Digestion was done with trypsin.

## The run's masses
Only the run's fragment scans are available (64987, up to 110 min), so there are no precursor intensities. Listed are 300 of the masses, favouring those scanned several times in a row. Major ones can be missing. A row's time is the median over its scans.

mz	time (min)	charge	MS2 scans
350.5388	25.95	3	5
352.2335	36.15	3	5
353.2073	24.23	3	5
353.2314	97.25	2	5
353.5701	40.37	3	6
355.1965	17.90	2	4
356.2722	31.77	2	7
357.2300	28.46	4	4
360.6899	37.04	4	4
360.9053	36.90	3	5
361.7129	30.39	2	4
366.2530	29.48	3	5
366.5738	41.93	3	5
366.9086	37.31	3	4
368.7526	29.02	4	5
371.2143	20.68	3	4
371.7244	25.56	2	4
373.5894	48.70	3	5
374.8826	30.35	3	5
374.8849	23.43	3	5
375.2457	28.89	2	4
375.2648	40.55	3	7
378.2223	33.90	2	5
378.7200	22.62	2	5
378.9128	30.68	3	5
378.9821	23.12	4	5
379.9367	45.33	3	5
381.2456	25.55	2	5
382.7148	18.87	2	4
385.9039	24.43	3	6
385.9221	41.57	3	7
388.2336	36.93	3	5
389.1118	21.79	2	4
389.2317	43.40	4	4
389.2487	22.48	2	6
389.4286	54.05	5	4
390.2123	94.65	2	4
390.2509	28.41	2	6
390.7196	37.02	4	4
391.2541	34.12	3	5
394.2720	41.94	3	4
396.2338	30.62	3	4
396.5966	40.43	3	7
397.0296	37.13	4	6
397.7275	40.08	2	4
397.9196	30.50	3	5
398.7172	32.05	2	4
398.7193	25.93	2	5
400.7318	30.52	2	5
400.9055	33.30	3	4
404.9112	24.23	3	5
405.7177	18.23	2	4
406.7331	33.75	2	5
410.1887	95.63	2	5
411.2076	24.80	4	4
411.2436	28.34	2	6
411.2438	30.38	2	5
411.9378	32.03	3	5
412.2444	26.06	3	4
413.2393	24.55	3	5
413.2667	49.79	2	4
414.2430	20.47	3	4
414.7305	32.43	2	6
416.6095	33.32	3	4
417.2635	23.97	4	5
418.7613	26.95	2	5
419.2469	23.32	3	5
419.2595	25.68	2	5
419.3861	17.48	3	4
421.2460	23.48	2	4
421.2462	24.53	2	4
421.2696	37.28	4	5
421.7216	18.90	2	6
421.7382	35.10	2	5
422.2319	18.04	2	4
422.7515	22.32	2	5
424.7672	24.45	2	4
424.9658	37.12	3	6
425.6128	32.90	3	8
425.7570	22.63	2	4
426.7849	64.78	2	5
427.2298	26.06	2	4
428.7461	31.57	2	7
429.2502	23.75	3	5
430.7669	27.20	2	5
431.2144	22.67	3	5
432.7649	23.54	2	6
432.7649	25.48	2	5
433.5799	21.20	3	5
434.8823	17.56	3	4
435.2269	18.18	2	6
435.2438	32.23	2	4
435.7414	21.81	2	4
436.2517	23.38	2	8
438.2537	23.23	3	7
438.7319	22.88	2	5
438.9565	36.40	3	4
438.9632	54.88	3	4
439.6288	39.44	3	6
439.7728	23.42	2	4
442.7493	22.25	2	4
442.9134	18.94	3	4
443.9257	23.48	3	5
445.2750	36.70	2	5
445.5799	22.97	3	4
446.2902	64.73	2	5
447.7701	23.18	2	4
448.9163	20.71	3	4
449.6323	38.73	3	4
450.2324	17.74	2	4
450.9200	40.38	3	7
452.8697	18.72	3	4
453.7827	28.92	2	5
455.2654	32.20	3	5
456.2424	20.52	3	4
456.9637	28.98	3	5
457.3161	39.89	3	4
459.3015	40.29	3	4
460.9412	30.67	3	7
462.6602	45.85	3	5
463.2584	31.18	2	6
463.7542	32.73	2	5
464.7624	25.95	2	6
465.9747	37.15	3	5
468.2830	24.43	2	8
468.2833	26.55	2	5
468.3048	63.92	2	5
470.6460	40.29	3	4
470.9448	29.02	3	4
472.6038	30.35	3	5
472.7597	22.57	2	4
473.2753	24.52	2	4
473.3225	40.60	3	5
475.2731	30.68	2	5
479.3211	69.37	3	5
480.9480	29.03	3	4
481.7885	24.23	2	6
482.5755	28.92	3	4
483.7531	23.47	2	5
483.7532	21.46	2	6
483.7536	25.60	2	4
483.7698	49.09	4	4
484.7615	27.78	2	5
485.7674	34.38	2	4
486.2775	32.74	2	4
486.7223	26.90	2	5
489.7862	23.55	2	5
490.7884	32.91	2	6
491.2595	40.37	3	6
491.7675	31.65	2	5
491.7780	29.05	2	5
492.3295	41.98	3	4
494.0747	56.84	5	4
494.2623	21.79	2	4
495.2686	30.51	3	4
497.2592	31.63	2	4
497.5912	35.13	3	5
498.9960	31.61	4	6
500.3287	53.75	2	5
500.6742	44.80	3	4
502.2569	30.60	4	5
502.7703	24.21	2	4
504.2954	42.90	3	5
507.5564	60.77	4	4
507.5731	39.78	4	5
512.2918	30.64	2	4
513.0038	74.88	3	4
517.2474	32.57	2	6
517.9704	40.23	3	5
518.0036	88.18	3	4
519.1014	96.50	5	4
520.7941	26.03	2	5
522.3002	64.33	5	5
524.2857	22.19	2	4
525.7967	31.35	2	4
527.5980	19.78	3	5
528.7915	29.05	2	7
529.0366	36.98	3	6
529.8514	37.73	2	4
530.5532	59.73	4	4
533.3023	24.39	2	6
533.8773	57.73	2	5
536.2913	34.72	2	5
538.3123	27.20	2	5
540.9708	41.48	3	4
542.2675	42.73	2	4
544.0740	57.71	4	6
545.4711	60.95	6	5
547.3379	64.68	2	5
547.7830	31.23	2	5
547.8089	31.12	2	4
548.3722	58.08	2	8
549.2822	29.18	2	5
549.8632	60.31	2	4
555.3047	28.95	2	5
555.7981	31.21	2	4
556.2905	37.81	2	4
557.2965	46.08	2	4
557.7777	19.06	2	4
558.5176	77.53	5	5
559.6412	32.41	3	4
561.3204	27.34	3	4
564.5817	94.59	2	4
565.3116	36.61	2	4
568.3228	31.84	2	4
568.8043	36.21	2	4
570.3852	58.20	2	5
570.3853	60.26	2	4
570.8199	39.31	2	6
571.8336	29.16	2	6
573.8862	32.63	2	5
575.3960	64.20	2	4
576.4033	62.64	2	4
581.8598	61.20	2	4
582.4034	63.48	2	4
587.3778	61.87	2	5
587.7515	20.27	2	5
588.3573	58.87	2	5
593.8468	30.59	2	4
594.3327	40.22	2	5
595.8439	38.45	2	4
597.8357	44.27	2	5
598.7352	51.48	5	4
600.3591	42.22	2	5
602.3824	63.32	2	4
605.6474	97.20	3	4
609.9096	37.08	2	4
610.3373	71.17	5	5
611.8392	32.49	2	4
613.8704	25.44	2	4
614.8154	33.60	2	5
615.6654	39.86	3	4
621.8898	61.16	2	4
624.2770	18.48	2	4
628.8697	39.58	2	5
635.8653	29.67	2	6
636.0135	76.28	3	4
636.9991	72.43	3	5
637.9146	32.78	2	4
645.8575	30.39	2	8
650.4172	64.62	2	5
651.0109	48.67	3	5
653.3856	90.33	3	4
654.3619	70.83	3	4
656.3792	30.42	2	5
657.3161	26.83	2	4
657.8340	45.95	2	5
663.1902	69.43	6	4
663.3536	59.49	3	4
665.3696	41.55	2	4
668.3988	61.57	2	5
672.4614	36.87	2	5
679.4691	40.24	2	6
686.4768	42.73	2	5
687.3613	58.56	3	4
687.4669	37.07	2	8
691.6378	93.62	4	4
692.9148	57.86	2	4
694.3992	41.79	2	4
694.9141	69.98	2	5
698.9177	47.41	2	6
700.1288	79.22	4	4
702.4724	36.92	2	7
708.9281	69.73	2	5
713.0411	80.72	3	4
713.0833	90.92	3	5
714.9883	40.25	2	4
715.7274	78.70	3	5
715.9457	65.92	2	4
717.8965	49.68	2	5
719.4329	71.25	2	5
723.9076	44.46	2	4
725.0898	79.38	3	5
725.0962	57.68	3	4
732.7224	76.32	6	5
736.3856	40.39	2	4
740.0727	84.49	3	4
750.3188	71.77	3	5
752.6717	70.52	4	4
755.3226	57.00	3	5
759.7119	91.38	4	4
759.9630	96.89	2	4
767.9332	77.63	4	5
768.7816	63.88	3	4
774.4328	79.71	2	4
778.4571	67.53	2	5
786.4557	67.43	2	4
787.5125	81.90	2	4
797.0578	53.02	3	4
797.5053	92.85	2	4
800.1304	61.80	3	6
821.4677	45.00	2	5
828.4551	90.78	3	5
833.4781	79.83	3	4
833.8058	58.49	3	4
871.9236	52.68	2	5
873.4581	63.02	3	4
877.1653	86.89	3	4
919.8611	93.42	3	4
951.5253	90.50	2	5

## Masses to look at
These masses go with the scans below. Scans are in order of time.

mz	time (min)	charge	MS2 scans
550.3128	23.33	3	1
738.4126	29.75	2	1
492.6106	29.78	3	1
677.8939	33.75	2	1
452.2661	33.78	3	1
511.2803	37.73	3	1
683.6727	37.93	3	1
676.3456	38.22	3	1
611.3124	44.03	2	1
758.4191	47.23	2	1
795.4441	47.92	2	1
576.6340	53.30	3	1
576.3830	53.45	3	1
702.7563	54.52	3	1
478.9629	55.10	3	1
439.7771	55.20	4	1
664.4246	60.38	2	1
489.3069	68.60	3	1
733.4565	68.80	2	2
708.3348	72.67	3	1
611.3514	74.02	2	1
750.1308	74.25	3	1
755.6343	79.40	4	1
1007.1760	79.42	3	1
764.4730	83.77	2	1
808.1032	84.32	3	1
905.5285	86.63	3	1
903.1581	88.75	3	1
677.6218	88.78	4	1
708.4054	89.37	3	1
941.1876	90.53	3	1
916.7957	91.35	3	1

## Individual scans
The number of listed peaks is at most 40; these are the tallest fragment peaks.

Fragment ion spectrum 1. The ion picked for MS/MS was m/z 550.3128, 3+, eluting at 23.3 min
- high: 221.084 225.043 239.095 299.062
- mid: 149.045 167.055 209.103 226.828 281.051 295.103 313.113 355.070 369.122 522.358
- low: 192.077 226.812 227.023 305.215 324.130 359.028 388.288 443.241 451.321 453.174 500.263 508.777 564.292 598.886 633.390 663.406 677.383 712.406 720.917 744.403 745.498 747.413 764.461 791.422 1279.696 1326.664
Explained peaks:
m/z 209.103: b_2
m/z 522.358: y_2
m/z 324.130: b_3
m/z 451.321: y_1
m/z 720.917: y_7²⁺
m/z 764.461: y_4
m/z 305.215: tag ion
m/z 443.241: b_5²⁺
m/z 663.406: y_6²⁺
m/z 500.263: b_6²⁺
m/z 633.390: y_3-NH3
m/z 712.406: y_7-NH3²⁺
m/z 598.886: y_5²⁺
m/z 453.174: b_4
m/z 564.292: b_7²⁺
Proposed sequence: AHDEK(tmtpro)NQAK(tmtpro)
Chance of being right: 0.99

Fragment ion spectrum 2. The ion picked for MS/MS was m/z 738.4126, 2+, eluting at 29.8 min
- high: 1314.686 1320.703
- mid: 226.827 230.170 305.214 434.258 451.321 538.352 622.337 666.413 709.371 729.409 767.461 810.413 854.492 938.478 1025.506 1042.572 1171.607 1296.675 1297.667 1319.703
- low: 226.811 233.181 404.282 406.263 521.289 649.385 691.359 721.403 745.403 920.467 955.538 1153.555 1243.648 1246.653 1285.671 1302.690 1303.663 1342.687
Explained peaks:
m/z 538.352: y_2
m/z 434.258: b_1
m/z 622.337: b_3
m/z 938.478: b_6
m/z 1042.572: y_7
m/z 854.492: y_5
m/z 305.214: tag ion
m/z 666.413: y_3
m/z 451.321: y_1
m/z 767.461: y_4
m/z 709.371: b_4
m/z 810.413: b_5
m/z 729.409: prec-H2O²⁺
m/z 1025.506: b_7
m/z 521.289: b_2
m/z 955.538: y_6
m/z 406.263: a_1
m/z 920.467: b_6-H2O
m/z 649.385: y_3-NH3
m/z 691.359: b_4-H2O
Proposed sequence: (tmtpro)-ESTSTQSK(tmtpro)
Chance of being right: 0.99

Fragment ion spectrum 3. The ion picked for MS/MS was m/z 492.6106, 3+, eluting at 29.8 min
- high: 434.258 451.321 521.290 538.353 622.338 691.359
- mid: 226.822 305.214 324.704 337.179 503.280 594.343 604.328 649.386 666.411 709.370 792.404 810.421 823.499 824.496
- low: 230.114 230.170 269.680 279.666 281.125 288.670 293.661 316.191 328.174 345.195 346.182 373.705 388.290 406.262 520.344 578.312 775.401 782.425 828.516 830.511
Same neutral mass as scan 2, in a different charge state and at about the same time. Recurring here: scan 2's b_1, b_2, b_3, b_4, b_5, y_1, y_2 and y_3.
Explained peaks:
m/z 538.353: y_2
m/z 451.321: y_1
m/z 434.258: b_1
m/z 521.290: b_2
m/z 622.338: b_3
m/z 691.359: b_4-H2O
m/z 709.370: b_4
m/z 649.386: y_3-NH3
m/z 503.280: b_2-H2O
m/z 604.328: b_3-H2O
m/z 305.214: tag ion
m/z 792.404: b_5-H2O
m/z 594.343: a_3
m/z 324.704: y_3-H2O²⁺
m/z 666.411: y_3
m/z 810.421: b_5
m/z 230.114: int(TQ)
m/z 520.344: y_2-H2O
m/z 269.680: y_2²⁺
m/z 782.425: a_5
m/z 406.262: a_1
Proposed sequence: (tmtpro)-ESTSTQSK(tmtpro)
Chance of being right: 0.99

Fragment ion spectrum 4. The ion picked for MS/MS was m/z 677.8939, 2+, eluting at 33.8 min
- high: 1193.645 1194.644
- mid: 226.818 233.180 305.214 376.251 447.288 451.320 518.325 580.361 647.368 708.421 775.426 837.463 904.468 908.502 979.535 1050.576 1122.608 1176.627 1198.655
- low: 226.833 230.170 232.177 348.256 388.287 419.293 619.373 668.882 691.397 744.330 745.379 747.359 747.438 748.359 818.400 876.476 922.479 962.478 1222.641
Explained peaks:
m/z 376.251: b_1
m/z 451.320: y_1
m/z 647.368: b_4
m/z 447.288: b_2
m/z 904.468: b_6
m/z 979.535: y_6
m/z 518.325: b_3
m/z 708.421: y_3
m/z 775.426: b_5
m/z 580.361: y_2
m/z 908.502: y_5
m/z 837.463: y_4
m/z 305.214: tag ion
m/z 348.256: a_1
m/z 691.397: y_3-NH3
m/z 876.476: a_6
m/z 619.373: a_4
m/z 419.293: a_2
Proposed sequence: (tmtpro)-AAAEQEK(tmtpro)
Chance of being right: 0.99

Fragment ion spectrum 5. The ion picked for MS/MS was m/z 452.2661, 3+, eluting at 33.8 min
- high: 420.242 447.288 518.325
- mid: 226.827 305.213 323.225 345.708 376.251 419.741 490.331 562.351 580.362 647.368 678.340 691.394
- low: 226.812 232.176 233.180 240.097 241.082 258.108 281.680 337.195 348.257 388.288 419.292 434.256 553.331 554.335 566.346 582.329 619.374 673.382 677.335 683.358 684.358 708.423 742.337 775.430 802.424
Same neutral mass as scan 4, in a different charge state and at about the same time. Shared peaks include scan 4's b_1, b_2, b_3, b_4, b_5, y_2 and y_3.
Explained peaks:
m/z 518.325: b_3
m/z 447.288: b_2
m/z 580.362: y_2
m/z 647.368: b_4
m/z 376.251: b_1
m/z 305.213: tag ion
m/z 691.394: y_3-NH3
m/z 562.351: y_2-H2O
m/z 345.708: y_3-H2O²⁺
m/z 490.331: a_3
m/z 240.097: int(EQ-H2O)
m/z 619.374: a_4
m/z 419.292: a_2
m/z 708.423: y_3
m/z 348.257: a_1
m/z 281.680: y_2-H2O²⁺
m/z 258.108: int(EQ)
m/z 775.430: b_5
Proposed sequence: (tmtpro)-AAAEQEK(tmtpro)
Chance of being right: 0.98

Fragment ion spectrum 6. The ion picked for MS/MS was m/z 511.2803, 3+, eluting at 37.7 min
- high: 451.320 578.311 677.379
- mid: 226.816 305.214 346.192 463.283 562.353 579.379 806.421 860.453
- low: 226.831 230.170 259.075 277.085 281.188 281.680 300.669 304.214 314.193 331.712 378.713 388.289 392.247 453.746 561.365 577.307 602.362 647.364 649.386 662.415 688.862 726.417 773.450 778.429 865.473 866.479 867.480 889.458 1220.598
Explained peaks:
m/z 578.311: b_3
m/z 451.320: y_1
m/z 677.379: b_4
m/z 806.421: b_5
m/z 562.353: y_2-NH3
m/z 579.379: y_2
m/z 463.283: b_2
m/z 305.214: tag ion
m/z 392.247: b_1
m/z 662.415: y_3-CH4SO
m/z 649.386: a_4
m/z 778.429: a_5
m/z 259.075: int(EM(ox)-H2O)
m/z 281.680: y_2-NH3²⁺
m/z 277.085: int(EM(ox))
m/z 561.365: y_2-H2O
m/z 726.417: y_3
m/z 889.458: b_6-CH4SO
Proposed sequence: (tmtpro)-SADVEM(ox)QK(tmtpro)
Chance of being right: 0.99

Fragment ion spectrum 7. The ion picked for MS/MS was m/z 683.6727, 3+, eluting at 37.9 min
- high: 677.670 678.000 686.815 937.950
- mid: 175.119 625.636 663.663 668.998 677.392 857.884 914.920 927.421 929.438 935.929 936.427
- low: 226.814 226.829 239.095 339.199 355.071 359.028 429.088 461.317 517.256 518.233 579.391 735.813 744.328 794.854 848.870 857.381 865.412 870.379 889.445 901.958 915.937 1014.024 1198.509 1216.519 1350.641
Explained peaks: -
Proposed sequence: none found

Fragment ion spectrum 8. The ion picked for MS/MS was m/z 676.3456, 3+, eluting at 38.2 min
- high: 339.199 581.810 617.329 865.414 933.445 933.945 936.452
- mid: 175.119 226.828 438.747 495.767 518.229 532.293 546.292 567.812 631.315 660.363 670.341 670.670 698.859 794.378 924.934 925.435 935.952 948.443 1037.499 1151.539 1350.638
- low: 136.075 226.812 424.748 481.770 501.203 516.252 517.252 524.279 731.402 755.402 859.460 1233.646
Explained peaks:
m/z 617.329: b_9²⁺
m/z 936.452: y_9
m/z 339.199: b_3²⁺
m/z 865.414: y_8
m/z 581.810: b_8²⁺
m/z 518.229: y_5
m/z 1350.638: y_13
m/z 175.119: y_1
m/z 794.378: y_7
m/z 698.859: b_10²⁺
m/z 631.315: y_6
m/z 670.670: prec-NH3³⁺
m/z 546.292: b_7²⁺
m/z 495.767: b_6²⁺
m/z 1037.499: y_10
m/z 670.341: prec-H2O³⁺
m/z 1151.539: y_11
m/z 660.363: b_3-NH3
m/z 438.747: b_5²⁺
m/z 136.075: imm Y
m/z 731.402: b_4-NH3
m/z 501.203: y_5-NH3
m/z 755.402: b_11²⁺
m/z 859.460: b_5-NH3
m/z 1233.646: b_9
Proposed sequence: (tmtpro)-RTDAQNTAAYIGNGDR
Chance of being right: 0.99

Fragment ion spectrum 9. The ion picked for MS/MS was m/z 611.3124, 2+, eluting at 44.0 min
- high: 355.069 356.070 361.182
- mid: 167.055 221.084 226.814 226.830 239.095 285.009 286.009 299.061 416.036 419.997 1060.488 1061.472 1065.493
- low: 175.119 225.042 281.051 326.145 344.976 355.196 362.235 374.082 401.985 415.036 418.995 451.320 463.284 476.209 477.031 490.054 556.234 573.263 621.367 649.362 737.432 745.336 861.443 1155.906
Explained peaks:
m/z 361.182: y_3
m/z 861.443: b_5
m/z 649.362: b_3
m/z 175.119: y_1
m/z 463.284: b_2
m/z 573.263: y_5
m/z 362.235: b_1
m/z 621.367: a_3
m/z 556.234: y_5-NH3
m/z 476.209: y_4
Proposed sequence: (tmtpro)-GTWPN(deam)GER
Chance of being right: 0.99

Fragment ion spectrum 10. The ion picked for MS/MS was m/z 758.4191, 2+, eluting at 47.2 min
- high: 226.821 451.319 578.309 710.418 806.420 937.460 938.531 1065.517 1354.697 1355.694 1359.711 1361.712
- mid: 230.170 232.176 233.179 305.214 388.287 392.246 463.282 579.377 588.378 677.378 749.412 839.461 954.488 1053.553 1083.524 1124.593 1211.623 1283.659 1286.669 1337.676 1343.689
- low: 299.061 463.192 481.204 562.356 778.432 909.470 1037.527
Relative to scan 6, this peptide measures about 16.00 Da lighter. Shared peaks include that scan's b_1, b_2, b_3, b_4, b_5, y_1 and y_2. Shifted by that mass: that scan's y_3 to 710.418.
Explained peaks:
m/z 578.309: b_3
m/z 806.420: b_5
m/z 451.319: y_1
m/z 710.418: y_3
m/z 1065.517: b_7
m/z 937.460: b_6
m/z 938.531: y_5
m/z 839.461: y_4
m/z 579.377: y_2
m/z 677.378: b_4
m/z 392.246: b_1
m/z 305.214: tag ion
m/z 463.282: b_2
m/z 1124.593: y_7
m/z 1053.553: y_6
m/z 749.412: prec-H2O²⁺
m/z 562.356: y_2-NH3
m/z 909.470: a_6
m/z 1037.527: a_7
Proposed sequence: (tmtpro)-SADVEMQK(tmtpro)
Chance of being right: 0.99

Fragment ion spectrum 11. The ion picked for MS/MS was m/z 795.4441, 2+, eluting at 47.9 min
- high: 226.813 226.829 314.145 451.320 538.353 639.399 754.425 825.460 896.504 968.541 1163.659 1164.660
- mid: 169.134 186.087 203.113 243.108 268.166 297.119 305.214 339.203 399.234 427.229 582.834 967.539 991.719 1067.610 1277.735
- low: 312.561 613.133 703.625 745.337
Explained peaks:
m/z 314.145: b_3
m/z 1163.659: y_9
m/z 639.399: y_3
m/z 754.425: y_4
m/z 825.460: y_5
m/z 896.504: y_6
m/z 451.320: y_1
m/z 538.353: y_2
m/z 967.539: y_7
m/z 268.166: int(PVA)
m/z 297.119: b_3-NH3
m/z 186.087: b_2
m/z 339.203: int(QLP)
m/z 427.229: b_4
m/z 305.214: tag ion
m/z 399.234: a_4
m/z 243.108: int(NQ)
Proposed sequence: ANQLPVAAADTSK(tmtpro)
Chance of being right: 0.99

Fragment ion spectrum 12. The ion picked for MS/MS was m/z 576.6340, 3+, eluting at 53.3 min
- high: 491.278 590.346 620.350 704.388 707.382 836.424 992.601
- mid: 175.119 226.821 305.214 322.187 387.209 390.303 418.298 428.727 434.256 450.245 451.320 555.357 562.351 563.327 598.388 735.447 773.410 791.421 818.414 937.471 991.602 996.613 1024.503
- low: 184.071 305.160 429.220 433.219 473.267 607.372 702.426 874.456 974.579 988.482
Explained peaks:
m/z 707.382: y_6
m/z 590.346: b_3
m/z 491.278: b_2
m/z 836.424: y_7
m/z 704.388: b_4
m/z 620.350: y_5
m/z 562.351: a_3
m/z 434.256: b_1
m/z 450.245: y_3
m/z 937.471: y_8
m/z 773.410: b_5-H2O
m/z 818.414: y_7-H2O
m/z 322.187: y_2
m/z 175.119: y_1
m/z 1024.503: y_9
m/z 563.327: y_4
m/z 305.214: tag ion
m/z 791.421: b_5
m/z 433.219: y_3-NH3
m/z 874.456: b_6-H2O
m/z 473.267: b_2-H2O
m/z 305.160: y_2-NH3
Proposed sequence: (tmtpro)-EGVNSTESGLQFR
Chance of being right: 0.99

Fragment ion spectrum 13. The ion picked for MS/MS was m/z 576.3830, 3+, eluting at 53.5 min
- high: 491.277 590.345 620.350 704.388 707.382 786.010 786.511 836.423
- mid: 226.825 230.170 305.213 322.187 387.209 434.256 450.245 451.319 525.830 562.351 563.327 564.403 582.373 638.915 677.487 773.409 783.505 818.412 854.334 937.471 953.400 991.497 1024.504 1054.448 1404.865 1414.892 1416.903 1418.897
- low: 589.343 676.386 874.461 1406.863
Explained peaks:
m/z 582.373: b_6²⁺
m/z 451.319: y_1
m/z 525.830: b_5²⁺
m/z 564.403: y_2
m/z 638.915: b_7²⁺
m/z 677.487: y_3
m/z 305.213: tag ion
Proposed sequence: (tmtpro)-GK(tmtpro)NAALLK(tmtpro)
Chance of being right: 0.85
Not ruled out: (tmtpro)-NQK(tmtpro)ALIK(tmtpro) (0.05)
The evidence is split between these peptides.
Another precursor seems to contribute: (tmtpro)-EGVNSTESGLQFR (3+, m/z 576.63): y_2 322.187, y_3 450.245, b_2 491.277, y_4 563.327, b_3 590.345, y_5 620.350, b_4 704.388, y_6 707.382, y_7 836.423, y_8 937.471, y_9 1024.504

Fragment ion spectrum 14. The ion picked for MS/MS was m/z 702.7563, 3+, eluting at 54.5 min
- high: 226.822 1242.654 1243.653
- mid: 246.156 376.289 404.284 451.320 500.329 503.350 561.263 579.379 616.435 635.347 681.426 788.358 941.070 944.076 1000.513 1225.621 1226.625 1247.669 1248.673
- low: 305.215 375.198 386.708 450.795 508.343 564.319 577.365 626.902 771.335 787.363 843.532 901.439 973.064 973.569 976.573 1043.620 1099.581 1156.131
Explained peaks:
m/z 681.426: prec-CH4SO³⁺
m/z 500.329: b_3²⁺
m/z 579.379: y_3
m/z 451.320: y_1
m/z 508.343: y_2
m/z 305.215: tag ion
m/z 1043.620: y_8-CH4SO
m/z 450.795: b_2²⁺
m/z 577.365: b_5²⁺
m/z 626.902: b_6²⁺
Proposed sequence: (tmtpro)-YK(tmtpro)VPGVQM(ox)AGK(tmtpro)
Chance of being right: 0.90
Another precursor seems to contribute: (tmtpro)-VVLPEGEEAR (2+, m/z 701.90): y_2 246.156, y_3 375.198, b_2 503.350, y_5 561.263, b_3 616.435, y_7 787.363

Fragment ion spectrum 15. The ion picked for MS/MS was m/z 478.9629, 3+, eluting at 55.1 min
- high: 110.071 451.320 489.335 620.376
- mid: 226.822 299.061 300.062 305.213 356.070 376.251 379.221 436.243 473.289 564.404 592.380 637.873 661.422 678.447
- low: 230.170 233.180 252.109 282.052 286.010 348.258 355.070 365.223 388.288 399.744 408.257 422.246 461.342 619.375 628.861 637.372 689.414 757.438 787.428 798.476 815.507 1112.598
Explained peaks:
m/z 620.376: b_3
m/z 489.335: b_2
m/z 110.071: imm H
m/z 451.320: y_1
m/z 678.447: y_3
m/z 376.251: b_1
m/z 564.404: y_2
m/z 379.221: b_4²⁺
m/z 436.243: b_5²⁺
m/z 592.380: a_3
m/z 305.213: tag ion
m/z 473.289: prec-NH3³⁺
m/z 661.422: y_3-NH3
m/z 252.109: int(HN)
m/z 461.342: a_2
m/z 408.257: y_4²⁺
m/z 815.507: y_4
m/z 348.258: a_1
m/z 798.476: y_4-NH3
m/z 399.744: y_4-NH3²⁺
m/z 757.438: b_4
Proposed sequence: (tmtpro)-ALMHNLK(tmtpro)
Chance of being right: 0.99

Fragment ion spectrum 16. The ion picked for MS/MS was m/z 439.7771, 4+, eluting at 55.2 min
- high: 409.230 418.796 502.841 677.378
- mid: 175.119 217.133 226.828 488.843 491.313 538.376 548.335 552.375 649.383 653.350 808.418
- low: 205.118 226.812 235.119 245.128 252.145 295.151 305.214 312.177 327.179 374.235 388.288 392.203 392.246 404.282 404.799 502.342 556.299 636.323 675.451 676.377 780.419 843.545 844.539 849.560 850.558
Explained peaks:
m/z 418.796: b_2²⁺
m/z 502.841: b_4²⁺
m/z 409.230: y_3
m/z 653.350: y_5
m/z 552.375: b_5²⁺
m/z 217.133: int(PF-CO)
m/z 175.119: y_1
m/z 305.214: tag ion
m/z 392.203: y_3-NH3
m/z 404.282: b_1
m/z 235.119: int(PH)
m/z 556.299: y_4
m/z 295.151: y_2-NH3
m/z 245.128: int(PF)
m/z 636.323: y_5-NH3
m/z 312.177: y_2
m/z 205.118: y_3²⁺
m/z 327.179: y_5²⁺
Proposed sequence: (tmtpro)-VK(tmtpro)PAVPFPHR
Chance of being right: 0.99

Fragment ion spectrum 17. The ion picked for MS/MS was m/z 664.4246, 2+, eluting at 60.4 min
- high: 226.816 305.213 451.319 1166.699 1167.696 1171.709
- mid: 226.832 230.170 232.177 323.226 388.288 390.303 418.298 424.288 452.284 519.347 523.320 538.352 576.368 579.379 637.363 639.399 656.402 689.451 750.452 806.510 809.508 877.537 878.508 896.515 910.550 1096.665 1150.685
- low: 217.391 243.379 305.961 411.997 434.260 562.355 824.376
Explained peaks:
m/z 451.319: y_1
m/z 305.213: tag ion
m/z 418.298: b_1
m/z 910.550: y_6
m/z 877.537: b_6
m/z 390.303: a_1
m/z 809.508: y_5
m/z 639.399: y_3
m/z 519.347: b_2
m/z 538.352: y_2
m/z 576.368: b_3
m/z 689.451: b_4
Proposed sequence: (tmtpro)-ITGLTSK(tmtpro)
Chance of being right: 0.99

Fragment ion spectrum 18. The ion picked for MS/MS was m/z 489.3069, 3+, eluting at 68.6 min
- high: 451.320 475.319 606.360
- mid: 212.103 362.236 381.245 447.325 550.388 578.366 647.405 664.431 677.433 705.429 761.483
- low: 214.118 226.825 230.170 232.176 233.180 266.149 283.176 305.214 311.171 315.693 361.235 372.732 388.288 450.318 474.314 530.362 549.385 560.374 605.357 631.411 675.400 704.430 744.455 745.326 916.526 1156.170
Explained peaks:
m/z 606.360: b_3
m/z 451.320: y_1
m/z 475.319: b_2
m/z 705.429: b_4
m/z 550.388: y_2
m/z 664.431: y_3
m/z 212.103: int(PN)
m/z 761.483: y_4
m/z 578.366: a_3
m/z 362.236: b_1
m/z 447.325: a_2
m/z 677.433: a_4
m/z 381.245: y_4²⁺
m/z 647.405: y_3-NH3
m/z 372.732: y_4-NH3²⁺
m/z 744.455: y_4-NH3
m/z 305.214: tag ion
m/z 311.171: int(VPN)
m/z 916.526: b_6
m/z 214.118: int(NV)
Proposed sequence: (tmtpro)-GLMVPNVK(tmtpro)
Chance of being right: 0.99

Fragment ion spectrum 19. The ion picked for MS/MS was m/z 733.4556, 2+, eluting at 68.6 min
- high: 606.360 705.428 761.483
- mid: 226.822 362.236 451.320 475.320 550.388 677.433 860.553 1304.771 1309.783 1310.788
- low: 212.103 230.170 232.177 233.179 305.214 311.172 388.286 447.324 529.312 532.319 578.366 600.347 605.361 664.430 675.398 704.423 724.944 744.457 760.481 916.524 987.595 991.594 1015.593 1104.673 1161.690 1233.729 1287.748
The same neutral mass as scan 18, in a different charge state and at about the same time. The peaks in common include that scan's b_2, b_3, b_4, b_6, y_1, y_2, y_3 and y_4.
Explained peaks:
m/z 761.483: y_4
m/z 705.428: b_4
m/z 606.360: b_3
m/z 451.320: y_1
m/z 475.320: b_2
m/z 677.433: a_4
m/z 362.236: b_1
m/z 860.553: y_5
m/z 550.388: y_2
m/z 578.366: a_3
m/z 916.524: b_6
m/z 447.324: a_2
m/z 305.214: tag ion
m/z 1015.593: b_7
m/z 991.594: y_6
m/z 664.430: y_3
m/z 744.457: y_4-NH3
m/z 724.944: prec-NH3²⁺
m/z 311.172: int(VPN)
m/z 987.595: a_7
m/z 212.103: int(PN)
m/z 1104.673: y_7
Proposed sequence: (tmtpro)-GLMVPNVK(tmtpro)
Chance of being right: 0.99

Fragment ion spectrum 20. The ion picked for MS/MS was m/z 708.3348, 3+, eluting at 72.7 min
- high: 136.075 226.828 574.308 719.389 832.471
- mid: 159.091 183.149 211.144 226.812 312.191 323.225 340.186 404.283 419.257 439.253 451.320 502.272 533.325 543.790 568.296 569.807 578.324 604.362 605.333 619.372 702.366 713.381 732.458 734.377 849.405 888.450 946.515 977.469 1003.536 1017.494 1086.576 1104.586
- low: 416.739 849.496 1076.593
Explained peaks:
m/z 574.308: y_5
m/z 419.257: b_1
m/z 702.366: y_6
m/z 159.091: imm W
m/z 605.333: b_2
m/z 734.377: b_3
m/z 888.450: y_7
m/z 849.405: b_4
m/z 1017.494: y_8
m/z 977.469: b_5
Proposed sequence: (tmtpro)-NWEDQEEWQGGWVR
Chance of being right: 0.99

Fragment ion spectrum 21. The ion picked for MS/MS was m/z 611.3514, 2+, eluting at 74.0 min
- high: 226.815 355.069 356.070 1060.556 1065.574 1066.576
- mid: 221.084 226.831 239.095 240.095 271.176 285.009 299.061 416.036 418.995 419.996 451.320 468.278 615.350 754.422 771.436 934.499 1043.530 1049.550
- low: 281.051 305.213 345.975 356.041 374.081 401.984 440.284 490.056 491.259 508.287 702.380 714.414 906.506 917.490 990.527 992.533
Explained peaks:
m/z 771.436: b_4
m/z 615.350: b_2
m/z 934.499: b_5
m/z 468.278: b_1
m/z 754.422: y_6
m/z 271.176: y_2-NH3
m/z 714.414: b_3
m/z 305.213: tag ion
m/z 508.287: y_4
m/z 440.284: a_1
m/z 906.506: a_5
m/z 491.259: y_4-NH3
Proposed sequence: (tmtpro)-YFVGYLR
Chance of being right: 0.90

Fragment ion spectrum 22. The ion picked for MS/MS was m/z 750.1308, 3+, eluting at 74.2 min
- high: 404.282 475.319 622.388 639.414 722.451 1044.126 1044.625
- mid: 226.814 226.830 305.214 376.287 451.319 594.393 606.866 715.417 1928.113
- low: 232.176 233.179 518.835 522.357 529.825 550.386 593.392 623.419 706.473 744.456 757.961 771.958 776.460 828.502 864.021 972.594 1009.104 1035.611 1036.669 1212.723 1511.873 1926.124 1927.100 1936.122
Explained peaks: -
Proposed sequence: unknown

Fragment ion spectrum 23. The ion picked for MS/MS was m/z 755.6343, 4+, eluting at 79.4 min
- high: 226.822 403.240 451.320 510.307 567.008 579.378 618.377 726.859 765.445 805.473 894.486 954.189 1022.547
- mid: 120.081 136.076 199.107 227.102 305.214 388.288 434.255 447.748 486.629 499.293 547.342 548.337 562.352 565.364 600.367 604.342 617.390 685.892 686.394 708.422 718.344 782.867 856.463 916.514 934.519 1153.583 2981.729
Explained peaks:
m/z 618.377: b_3
m/z 403.240: y_4²⁺
m/z 805.473: y_4
m/z 451.320: y_1
m/z 765.445: b_4
m/z 579.378: y_2
m/z 1022.547: b_6
m/z 894.486: b_5
m/z 227.102: int(EP)
m/z 547.342: b_2
m/z 708.422: y_3
m/z 434.255: b_1
m/z 1153.583: b_7
m/z 199.107: int(EP-CO)
m/z 120.081: imm F
m/z 136.076: imm Y
m/z 562.352: y_2-NH3
m/z 600.367: b_3-H2O
m/z 934.519: y_5
m/z 305.214: tag ion
Proposed sequence: (tmtpro)-ELAFEQMNNAEYIEVEPEQK(tmtpro)
Chance of being right: 0.99

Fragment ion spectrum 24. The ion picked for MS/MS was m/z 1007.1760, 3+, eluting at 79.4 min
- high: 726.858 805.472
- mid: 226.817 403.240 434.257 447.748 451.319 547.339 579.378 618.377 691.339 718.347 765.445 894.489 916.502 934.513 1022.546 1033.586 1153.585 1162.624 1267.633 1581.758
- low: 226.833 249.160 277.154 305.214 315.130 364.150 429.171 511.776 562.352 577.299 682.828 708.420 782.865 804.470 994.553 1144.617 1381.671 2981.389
The same neutral mass as scan 23, in a different charge state and at about the same time. The peaks in common include that scan's b_6, b_7, y_1, y_2, y_3, y_4, y_4²⁺ and y_5.
Explained peaks:
m/z 805.472: y_4
m/z 1022.546: b_6
m/z 765.445: b_4
m/z 618.377: b_3
m/z 894.489: b_5
m/z 451.319: y_1
m/z 934.513: y_5
m/z 1153.585: b_7
m/z 403.240: y_4²⁺
m/z 579.378: y_2
m/z 916.502: y_5-H2O
m/z 1162.624: y_7
m/z 434.257: b_1
m/z 547.339: b_2
m/z 1033.586: y_6
m/z 1267.633: b_8
m/z 1581.758: b_11
m/z 708.420: y_3
m/z 277.154: int(YI)
m/z 429.171: int(NNAE)
m/z 562.352: y_2-NH3
m/z 315.130: int(NAE)
m/z 305.214: tag ion
m/z 1144.617: y_7-H2O
m/z 249.160: int(YI-CO)
m/z 1381.671: b_9
m/z 364.150: int(AEY)
m/z 994.553: a_6
Proposed sequence: (tmtpro)-ELAFEQMNNAEYIEVEPEQK(tmtpro)
Chance of being right: 0.99

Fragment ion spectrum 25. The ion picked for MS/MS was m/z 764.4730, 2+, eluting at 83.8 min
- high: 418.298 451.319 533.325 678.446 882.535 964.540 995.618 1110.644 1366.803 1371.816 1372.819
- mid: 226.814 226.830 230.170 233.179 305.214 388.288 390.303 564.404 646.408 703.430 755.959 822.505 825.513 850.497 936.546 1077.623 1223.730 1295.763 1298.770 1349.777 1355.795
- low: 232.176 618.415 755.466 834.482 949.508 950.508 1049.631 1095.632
Explained peaks:
m/z 533.325: b_2
m/z 451.319: y_1
m/z 418.298: b_1
m/z 995.618: y_6
m/z 964.540: b_6
m/z 882.535: y_5
m/z 1110.644: y_7
m/z 678.446: y_3
m/z 1077.623: b_7
m/z 646.408: b_3
m/z 703.430: b_4
m/z 564.404: y_2
m/z 305.214: tag ion
m/z 850.497: b_5
m/z 390.303: a_1
m/z 825.513: y_4
m/z 822.505: a_5
m/z 755.959: prec-NH3²⁺
m/z 936.546: a_6
m/z 618.415: a_3
m/z 1049.631: a_7
m/z 755.466: prec-H2O²⁺
Proposed sequence: (tmtpro)-IDLGFNLK(tmtpro)
Chance of being right: 0.99

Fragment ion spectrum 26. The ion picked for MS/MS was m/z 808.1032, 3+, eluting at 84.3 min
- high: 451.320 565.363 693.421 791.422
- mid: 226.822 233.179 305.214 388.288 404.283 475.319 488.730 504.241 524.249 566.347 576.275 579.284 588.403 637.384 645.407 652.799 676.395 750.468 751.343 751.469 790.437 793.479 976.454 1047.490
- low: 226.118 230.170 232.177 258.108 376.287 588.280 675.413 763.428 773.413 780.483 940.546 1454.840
Explained peaks:
m/z 451.320: y_1
m/z 751.343: b_4
m/z 305.214: tag ion
m/z 637.384: y_3
m/z 1047.490: b_7
m/z 976.454: b_6
m/z 566.347: y_2
m/z 750.468: y_4
Proposed sequence: (tmtpro)-SEDDPQAQELAALIADK(tmtpro)
Chance of being right: 0.90

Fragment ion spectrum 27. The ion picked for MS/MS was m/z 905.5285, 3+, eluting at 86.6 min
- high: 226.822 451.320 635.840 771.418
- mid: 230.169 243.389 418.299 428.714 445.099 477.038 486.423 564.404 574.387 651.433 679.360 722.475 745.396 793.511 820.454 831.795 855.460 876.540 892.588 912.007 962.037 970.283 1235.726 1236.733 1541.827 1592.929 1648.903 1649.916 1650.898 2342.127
Explained peaks:
m/z 451.320: y_1
m/z 635.840: b_8²⁺
m/z 771.418: b_11²⁺
m/z 855.460: b_13²⁺
m/z 564.404: y_2
m/z 722.475: y_4
m/z 793.511: y_5
m/z 651.433: y_3
m/z 892.588: y_6
m/z 912.007: b_14²⁺
m/z 1541.827: b_11
m/z 679.360: b_9²⁺
Proposed sequence: (tmtpro)-SRPYLFSN(deam)SLAPAIVAASIK(tmtpro)
Chance of being right: 0.45
Not ruled out: (tmtpro)-SRPYLFSN(deam)SLAPAIVAASLK(tmtpro) (0.45)
I/L variants: identical fragment masses.

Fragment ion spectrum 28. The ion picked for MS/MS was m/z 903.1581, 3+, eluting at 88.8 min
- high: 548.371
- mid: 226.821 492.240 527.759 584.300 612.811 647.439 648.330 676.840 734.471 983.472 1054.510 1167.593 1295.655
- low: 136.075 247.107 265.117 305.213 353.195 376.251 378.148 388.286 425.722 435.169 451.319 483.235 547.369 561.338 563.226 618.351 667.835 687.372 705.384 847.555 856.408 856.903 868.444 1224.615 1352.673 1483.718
Explained peaks:
m/z 548.371: y_2
m/z 1054.510: b_8
m/z 1167.593: b_9
m/z 734.471: y_4
m/z 983.472: b_7
m/z 1295.655: b_11
m/z 647.439: y_3
m/z 451.319: y_1
m/z 1352.673: b_12
m/z 705.384: b_5
m/z 1224.615: b_10
m/z 847.555: y_5
m/z 868.444: b_6
m/z 1483.718: b_13
m/z 136.075: imm Y
m/z 618.351: b_4
m/z 376.251: b_1
m/z 247.107: int(YT-H2O)
m/z 305.213: tag ion
m/z 687.372: b_5-H2O
m/z 265.117: int(YT)
Proposed sequence: (tmtpro)-AGQGSYDALGAGMYTLLSVPK(tmtpro)
Chance of being right: 0.99

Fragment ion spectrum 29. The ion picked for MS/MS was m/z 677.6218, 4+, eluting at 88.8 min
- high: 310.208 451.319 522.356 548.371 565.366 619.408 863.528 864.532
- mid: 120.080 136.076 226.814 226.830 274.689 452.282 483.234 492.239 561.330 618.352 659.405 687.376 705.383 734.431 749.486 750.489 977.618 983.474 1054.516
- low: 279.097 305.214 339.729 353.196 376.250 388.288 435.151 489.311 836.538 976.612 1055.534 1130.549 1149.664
Same neutral mass as scan 28, at another charge and at about the same time. Recurring here: that scan's b_1, b_4, b_5, b_7, b_8, y_1 and y_2.
Explained peaks:
m/z 548.371: y_2
m/z 451.319: y_1
m/z 705.383: b_5
m/z 1054.516: b_8
m/z 274.689: y_2²⁺
m/z 618.352: b_4
m/z 561.330: b_3
m/z 983.474: b_7
m/z 136.076: imm Y
m/z 687.376: b_5-H2O
m/z 376.250: b_1
m/z 305.214: tag ion
Proposed sequence: (tmtpro)-AGQGSYDALGAGMYTLLSVPK(tmtpro)
Chance of being right: 0.90

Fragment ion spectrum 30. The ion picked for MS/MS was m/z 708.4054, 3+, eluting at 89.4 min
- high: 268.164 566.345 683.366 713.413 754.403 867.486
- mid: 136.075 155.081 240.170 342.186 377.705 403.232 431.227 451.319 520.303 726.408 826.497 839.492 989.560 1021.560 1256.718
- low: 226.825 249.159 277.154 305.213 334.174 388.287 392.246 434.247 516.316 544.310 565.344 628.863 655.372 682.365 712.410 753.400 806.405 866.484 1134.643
Explained peaks:
m/z 754.403: b_4
m/z 867.486: b_5
m/z 713.413: y_3
m/z 566.345: y_2
m/z 683.366: b_3
m/z 268.164: int(IPG)
m/z 451.319: y_1
m/z 520.303: b_2
m/z 826.497: y_4
m/z 431.227: int(PGLY)
m/z 155.081: int(PG)
m/z 136.075: imm Y
m/z 989.560: y_5
m/z 1021.560: b_7
m/z 726.408: a_4
m/z 839.492: a_5
m/z 1256.718: y_8
m/z 249.159: int(LY-CO)
m/z 544.310: int(PGLYL)
m/z 628.863: y_8²⁺
m/z 866.484: y_12²⁺
m/z 655.372: a_3
m/z 1134.643: b_8
m/z 392.246: b_1
m/z 277.154: int(LY)
m/z 305.213: tag ion
m/z 712.410: y_10-NH3²⁺
m/z 334.174: int(GLY)
Proposed sequence: (tmtpro)-SQYAIPGLYLFDK(tmtpro)
Chance of being right: 0.99

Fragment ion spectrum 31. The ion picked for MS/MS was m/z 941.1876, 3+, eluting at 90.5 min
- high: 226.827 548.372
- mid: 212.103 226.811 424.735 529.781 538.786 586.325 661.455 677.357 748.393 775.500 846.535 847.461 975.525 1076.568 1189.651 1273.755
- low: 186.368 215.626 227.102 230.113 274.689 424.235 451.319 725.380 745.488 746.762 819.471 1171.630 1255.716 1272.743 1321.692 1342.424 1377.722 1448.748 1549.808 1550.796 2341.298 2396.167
Explained peaks:
m/z 548.372: y_2
m/z 847.461: b_5
m/z 748.393: b_4
m/z 661.455: y_3
m/z 975.525: b_6
m/z 775.500: y_4
m/z 1189.651: b_8
m/z 212.103: int(QT-H2O)
m/z 1076.568: b_7
m/z 677.357: b_3
m/z 846.535: y_5
m/z 1273.755: y_9 13C
m/z 230.113: int(QT)
m/z 1272.743: y_9
m/z 1255.716: y_9-NH3
m/z 451.319: y_1
m/z 1377.722: b_10
m/z 1171.630: b_8-H2O
m/z 1448.748: b_11
m/z 227.102: int(PE)
m/z 819.471: a_5
m/z 1549.808: b_12
m/z 274.689: y_2²⁺
Proposed sequence: (tmtpro)-GWEAVQTLMGATPESLANLPK(tmtpro)
Chance of being right: 0.99

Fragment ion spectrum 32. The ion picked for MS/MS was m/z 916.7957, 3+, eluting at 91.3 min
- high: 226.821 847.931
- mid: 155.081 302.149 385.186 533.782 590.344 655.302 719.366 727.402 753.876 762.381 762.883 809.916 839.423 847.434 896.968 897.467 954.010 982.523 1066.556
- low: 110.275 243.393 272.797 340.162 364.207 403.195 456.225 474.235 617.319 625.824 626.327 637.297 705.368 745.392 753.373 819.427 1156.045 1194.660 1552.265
Explained peaks:
m/z 847.434: b_13²⁺
m/z 753.876: b_11-NH3²⁺
m/z 655.302: y_6
m/z 727.402: b_4
m/z 533.782: b_7²⁺
m/z 302.149: int(PGF)
m/z 590.344: b_3
m/z 809.916: b_12-H2O²⁺
m/z 1066.556: b_7
m/z 762.883: b_11²⁺ 13C
m/z 896.968: b_14²⁺
m/z 762.381: b_11²⁺
m/z 626.327: b_9²⁺ 13C
m/z 474.235: int(SWSL)
m/z 403.195: int(PGFT)
m/z 625.824: b_9²⁺
m/z 753.373: b_11-H2O²⁺
m/z 364.207: b_4²⁺
m/z 340.162: int(PQN)
m/z 637.297: y_6-H2O
Proposed sequence: (tmtpro)-LGDHPQNPSWSLGVLGMPGFTAY
Chance of being right: 0.90

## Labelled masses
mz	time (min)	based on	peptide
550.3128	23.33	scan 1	AHDEK(tmtpro)NQAK(tmtpro)
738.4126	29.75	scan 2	(tmtpro)-ESTSTQSK(tmtpro)
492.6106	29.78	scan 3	(tmtpro)-ESTSTQSK(tmtpro)
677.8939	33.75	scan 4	(tmtpro)-AAAEQEK(tmtpro)
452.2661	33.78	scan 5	(tmtpro)-AAAEQEK(tmtpro)
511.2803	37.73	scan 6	(tmtpro)-SADVEM(ox)QK(tmtpro)
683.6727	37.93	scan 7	no label
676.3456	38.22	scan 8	(tmtpro)-RTDAQNTAAYIGNGDR
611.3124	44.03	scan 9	(tmtpro)-GTWPN(deam)GER
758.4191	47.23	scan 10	(tmtpro)-SADVEMQK(tmtpro)
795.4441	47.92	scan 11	ANQLPVAAADTSK(tmtpro)
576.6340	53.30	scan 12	(tmtpro)-EGVNSTESGLQFR
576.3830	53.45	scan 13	(tmtpro)-GK(tmtpro)NAALLK(tmtpro)
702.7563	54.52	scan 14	(tmtpro)-YK(tmtpro)VPGVQM(ox)AGK(tmtpro)
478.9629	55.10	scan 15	(tmtpro)-ALMHNLK(tmtpro)
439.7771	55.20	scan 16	(tmtpro)-VK(tmtpro)PAVPFPHR
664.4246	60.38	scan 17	(tmtpro)-ITGLTSK(tmtpro)
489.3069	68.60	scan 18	(tmtpro)-GLMVPNVK(tmtpro)
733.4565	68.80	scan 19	(tmtpro)-GLMVPNVK(tmtpro)
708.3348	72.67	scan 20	(tmtpro)-NWEDQEEWQGGWVR
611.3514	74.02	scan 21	(tmtpro)-YFVGYLR
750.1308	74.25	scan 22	no label
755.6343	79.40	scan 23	(tmtpro)-ELAFEQMNNAEYIEVEPEQK(tmtpro)
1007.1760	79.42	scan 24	(tmtpro)-ELAFEQMNNAEYIEVEPEQK(tmtpro)
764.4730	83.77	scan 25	(tmtpro)-IDLGFNLK(tmtpro)
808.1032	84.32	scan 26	(tmtpro)-SEDDPQAQELAALIADK(tmtpro)
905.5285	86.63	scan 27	(tmtpro)-SRPYLFSN(deam)SLAPAIVAASIK(tmtpro) (I or L uncertain)
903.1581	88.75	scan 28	(tmtpro)-AGQGSYDALGAGMYTLLSVPK(tmtpro)
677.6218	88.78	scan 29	(tmtpro)-AGQGSYDALGAGMYTLLSVPK(tmtpro)
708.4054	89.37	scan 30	(tmtpro)-SQYAIPGLYLFDK(tmtpro)
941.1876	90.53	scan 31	(tmtpro)-GWEAVQTLMGATPESLANLPK(tmtpro)
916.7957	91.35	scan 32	(tmtpro)-LGDHPQNPSWSLGVLGMPGFTAY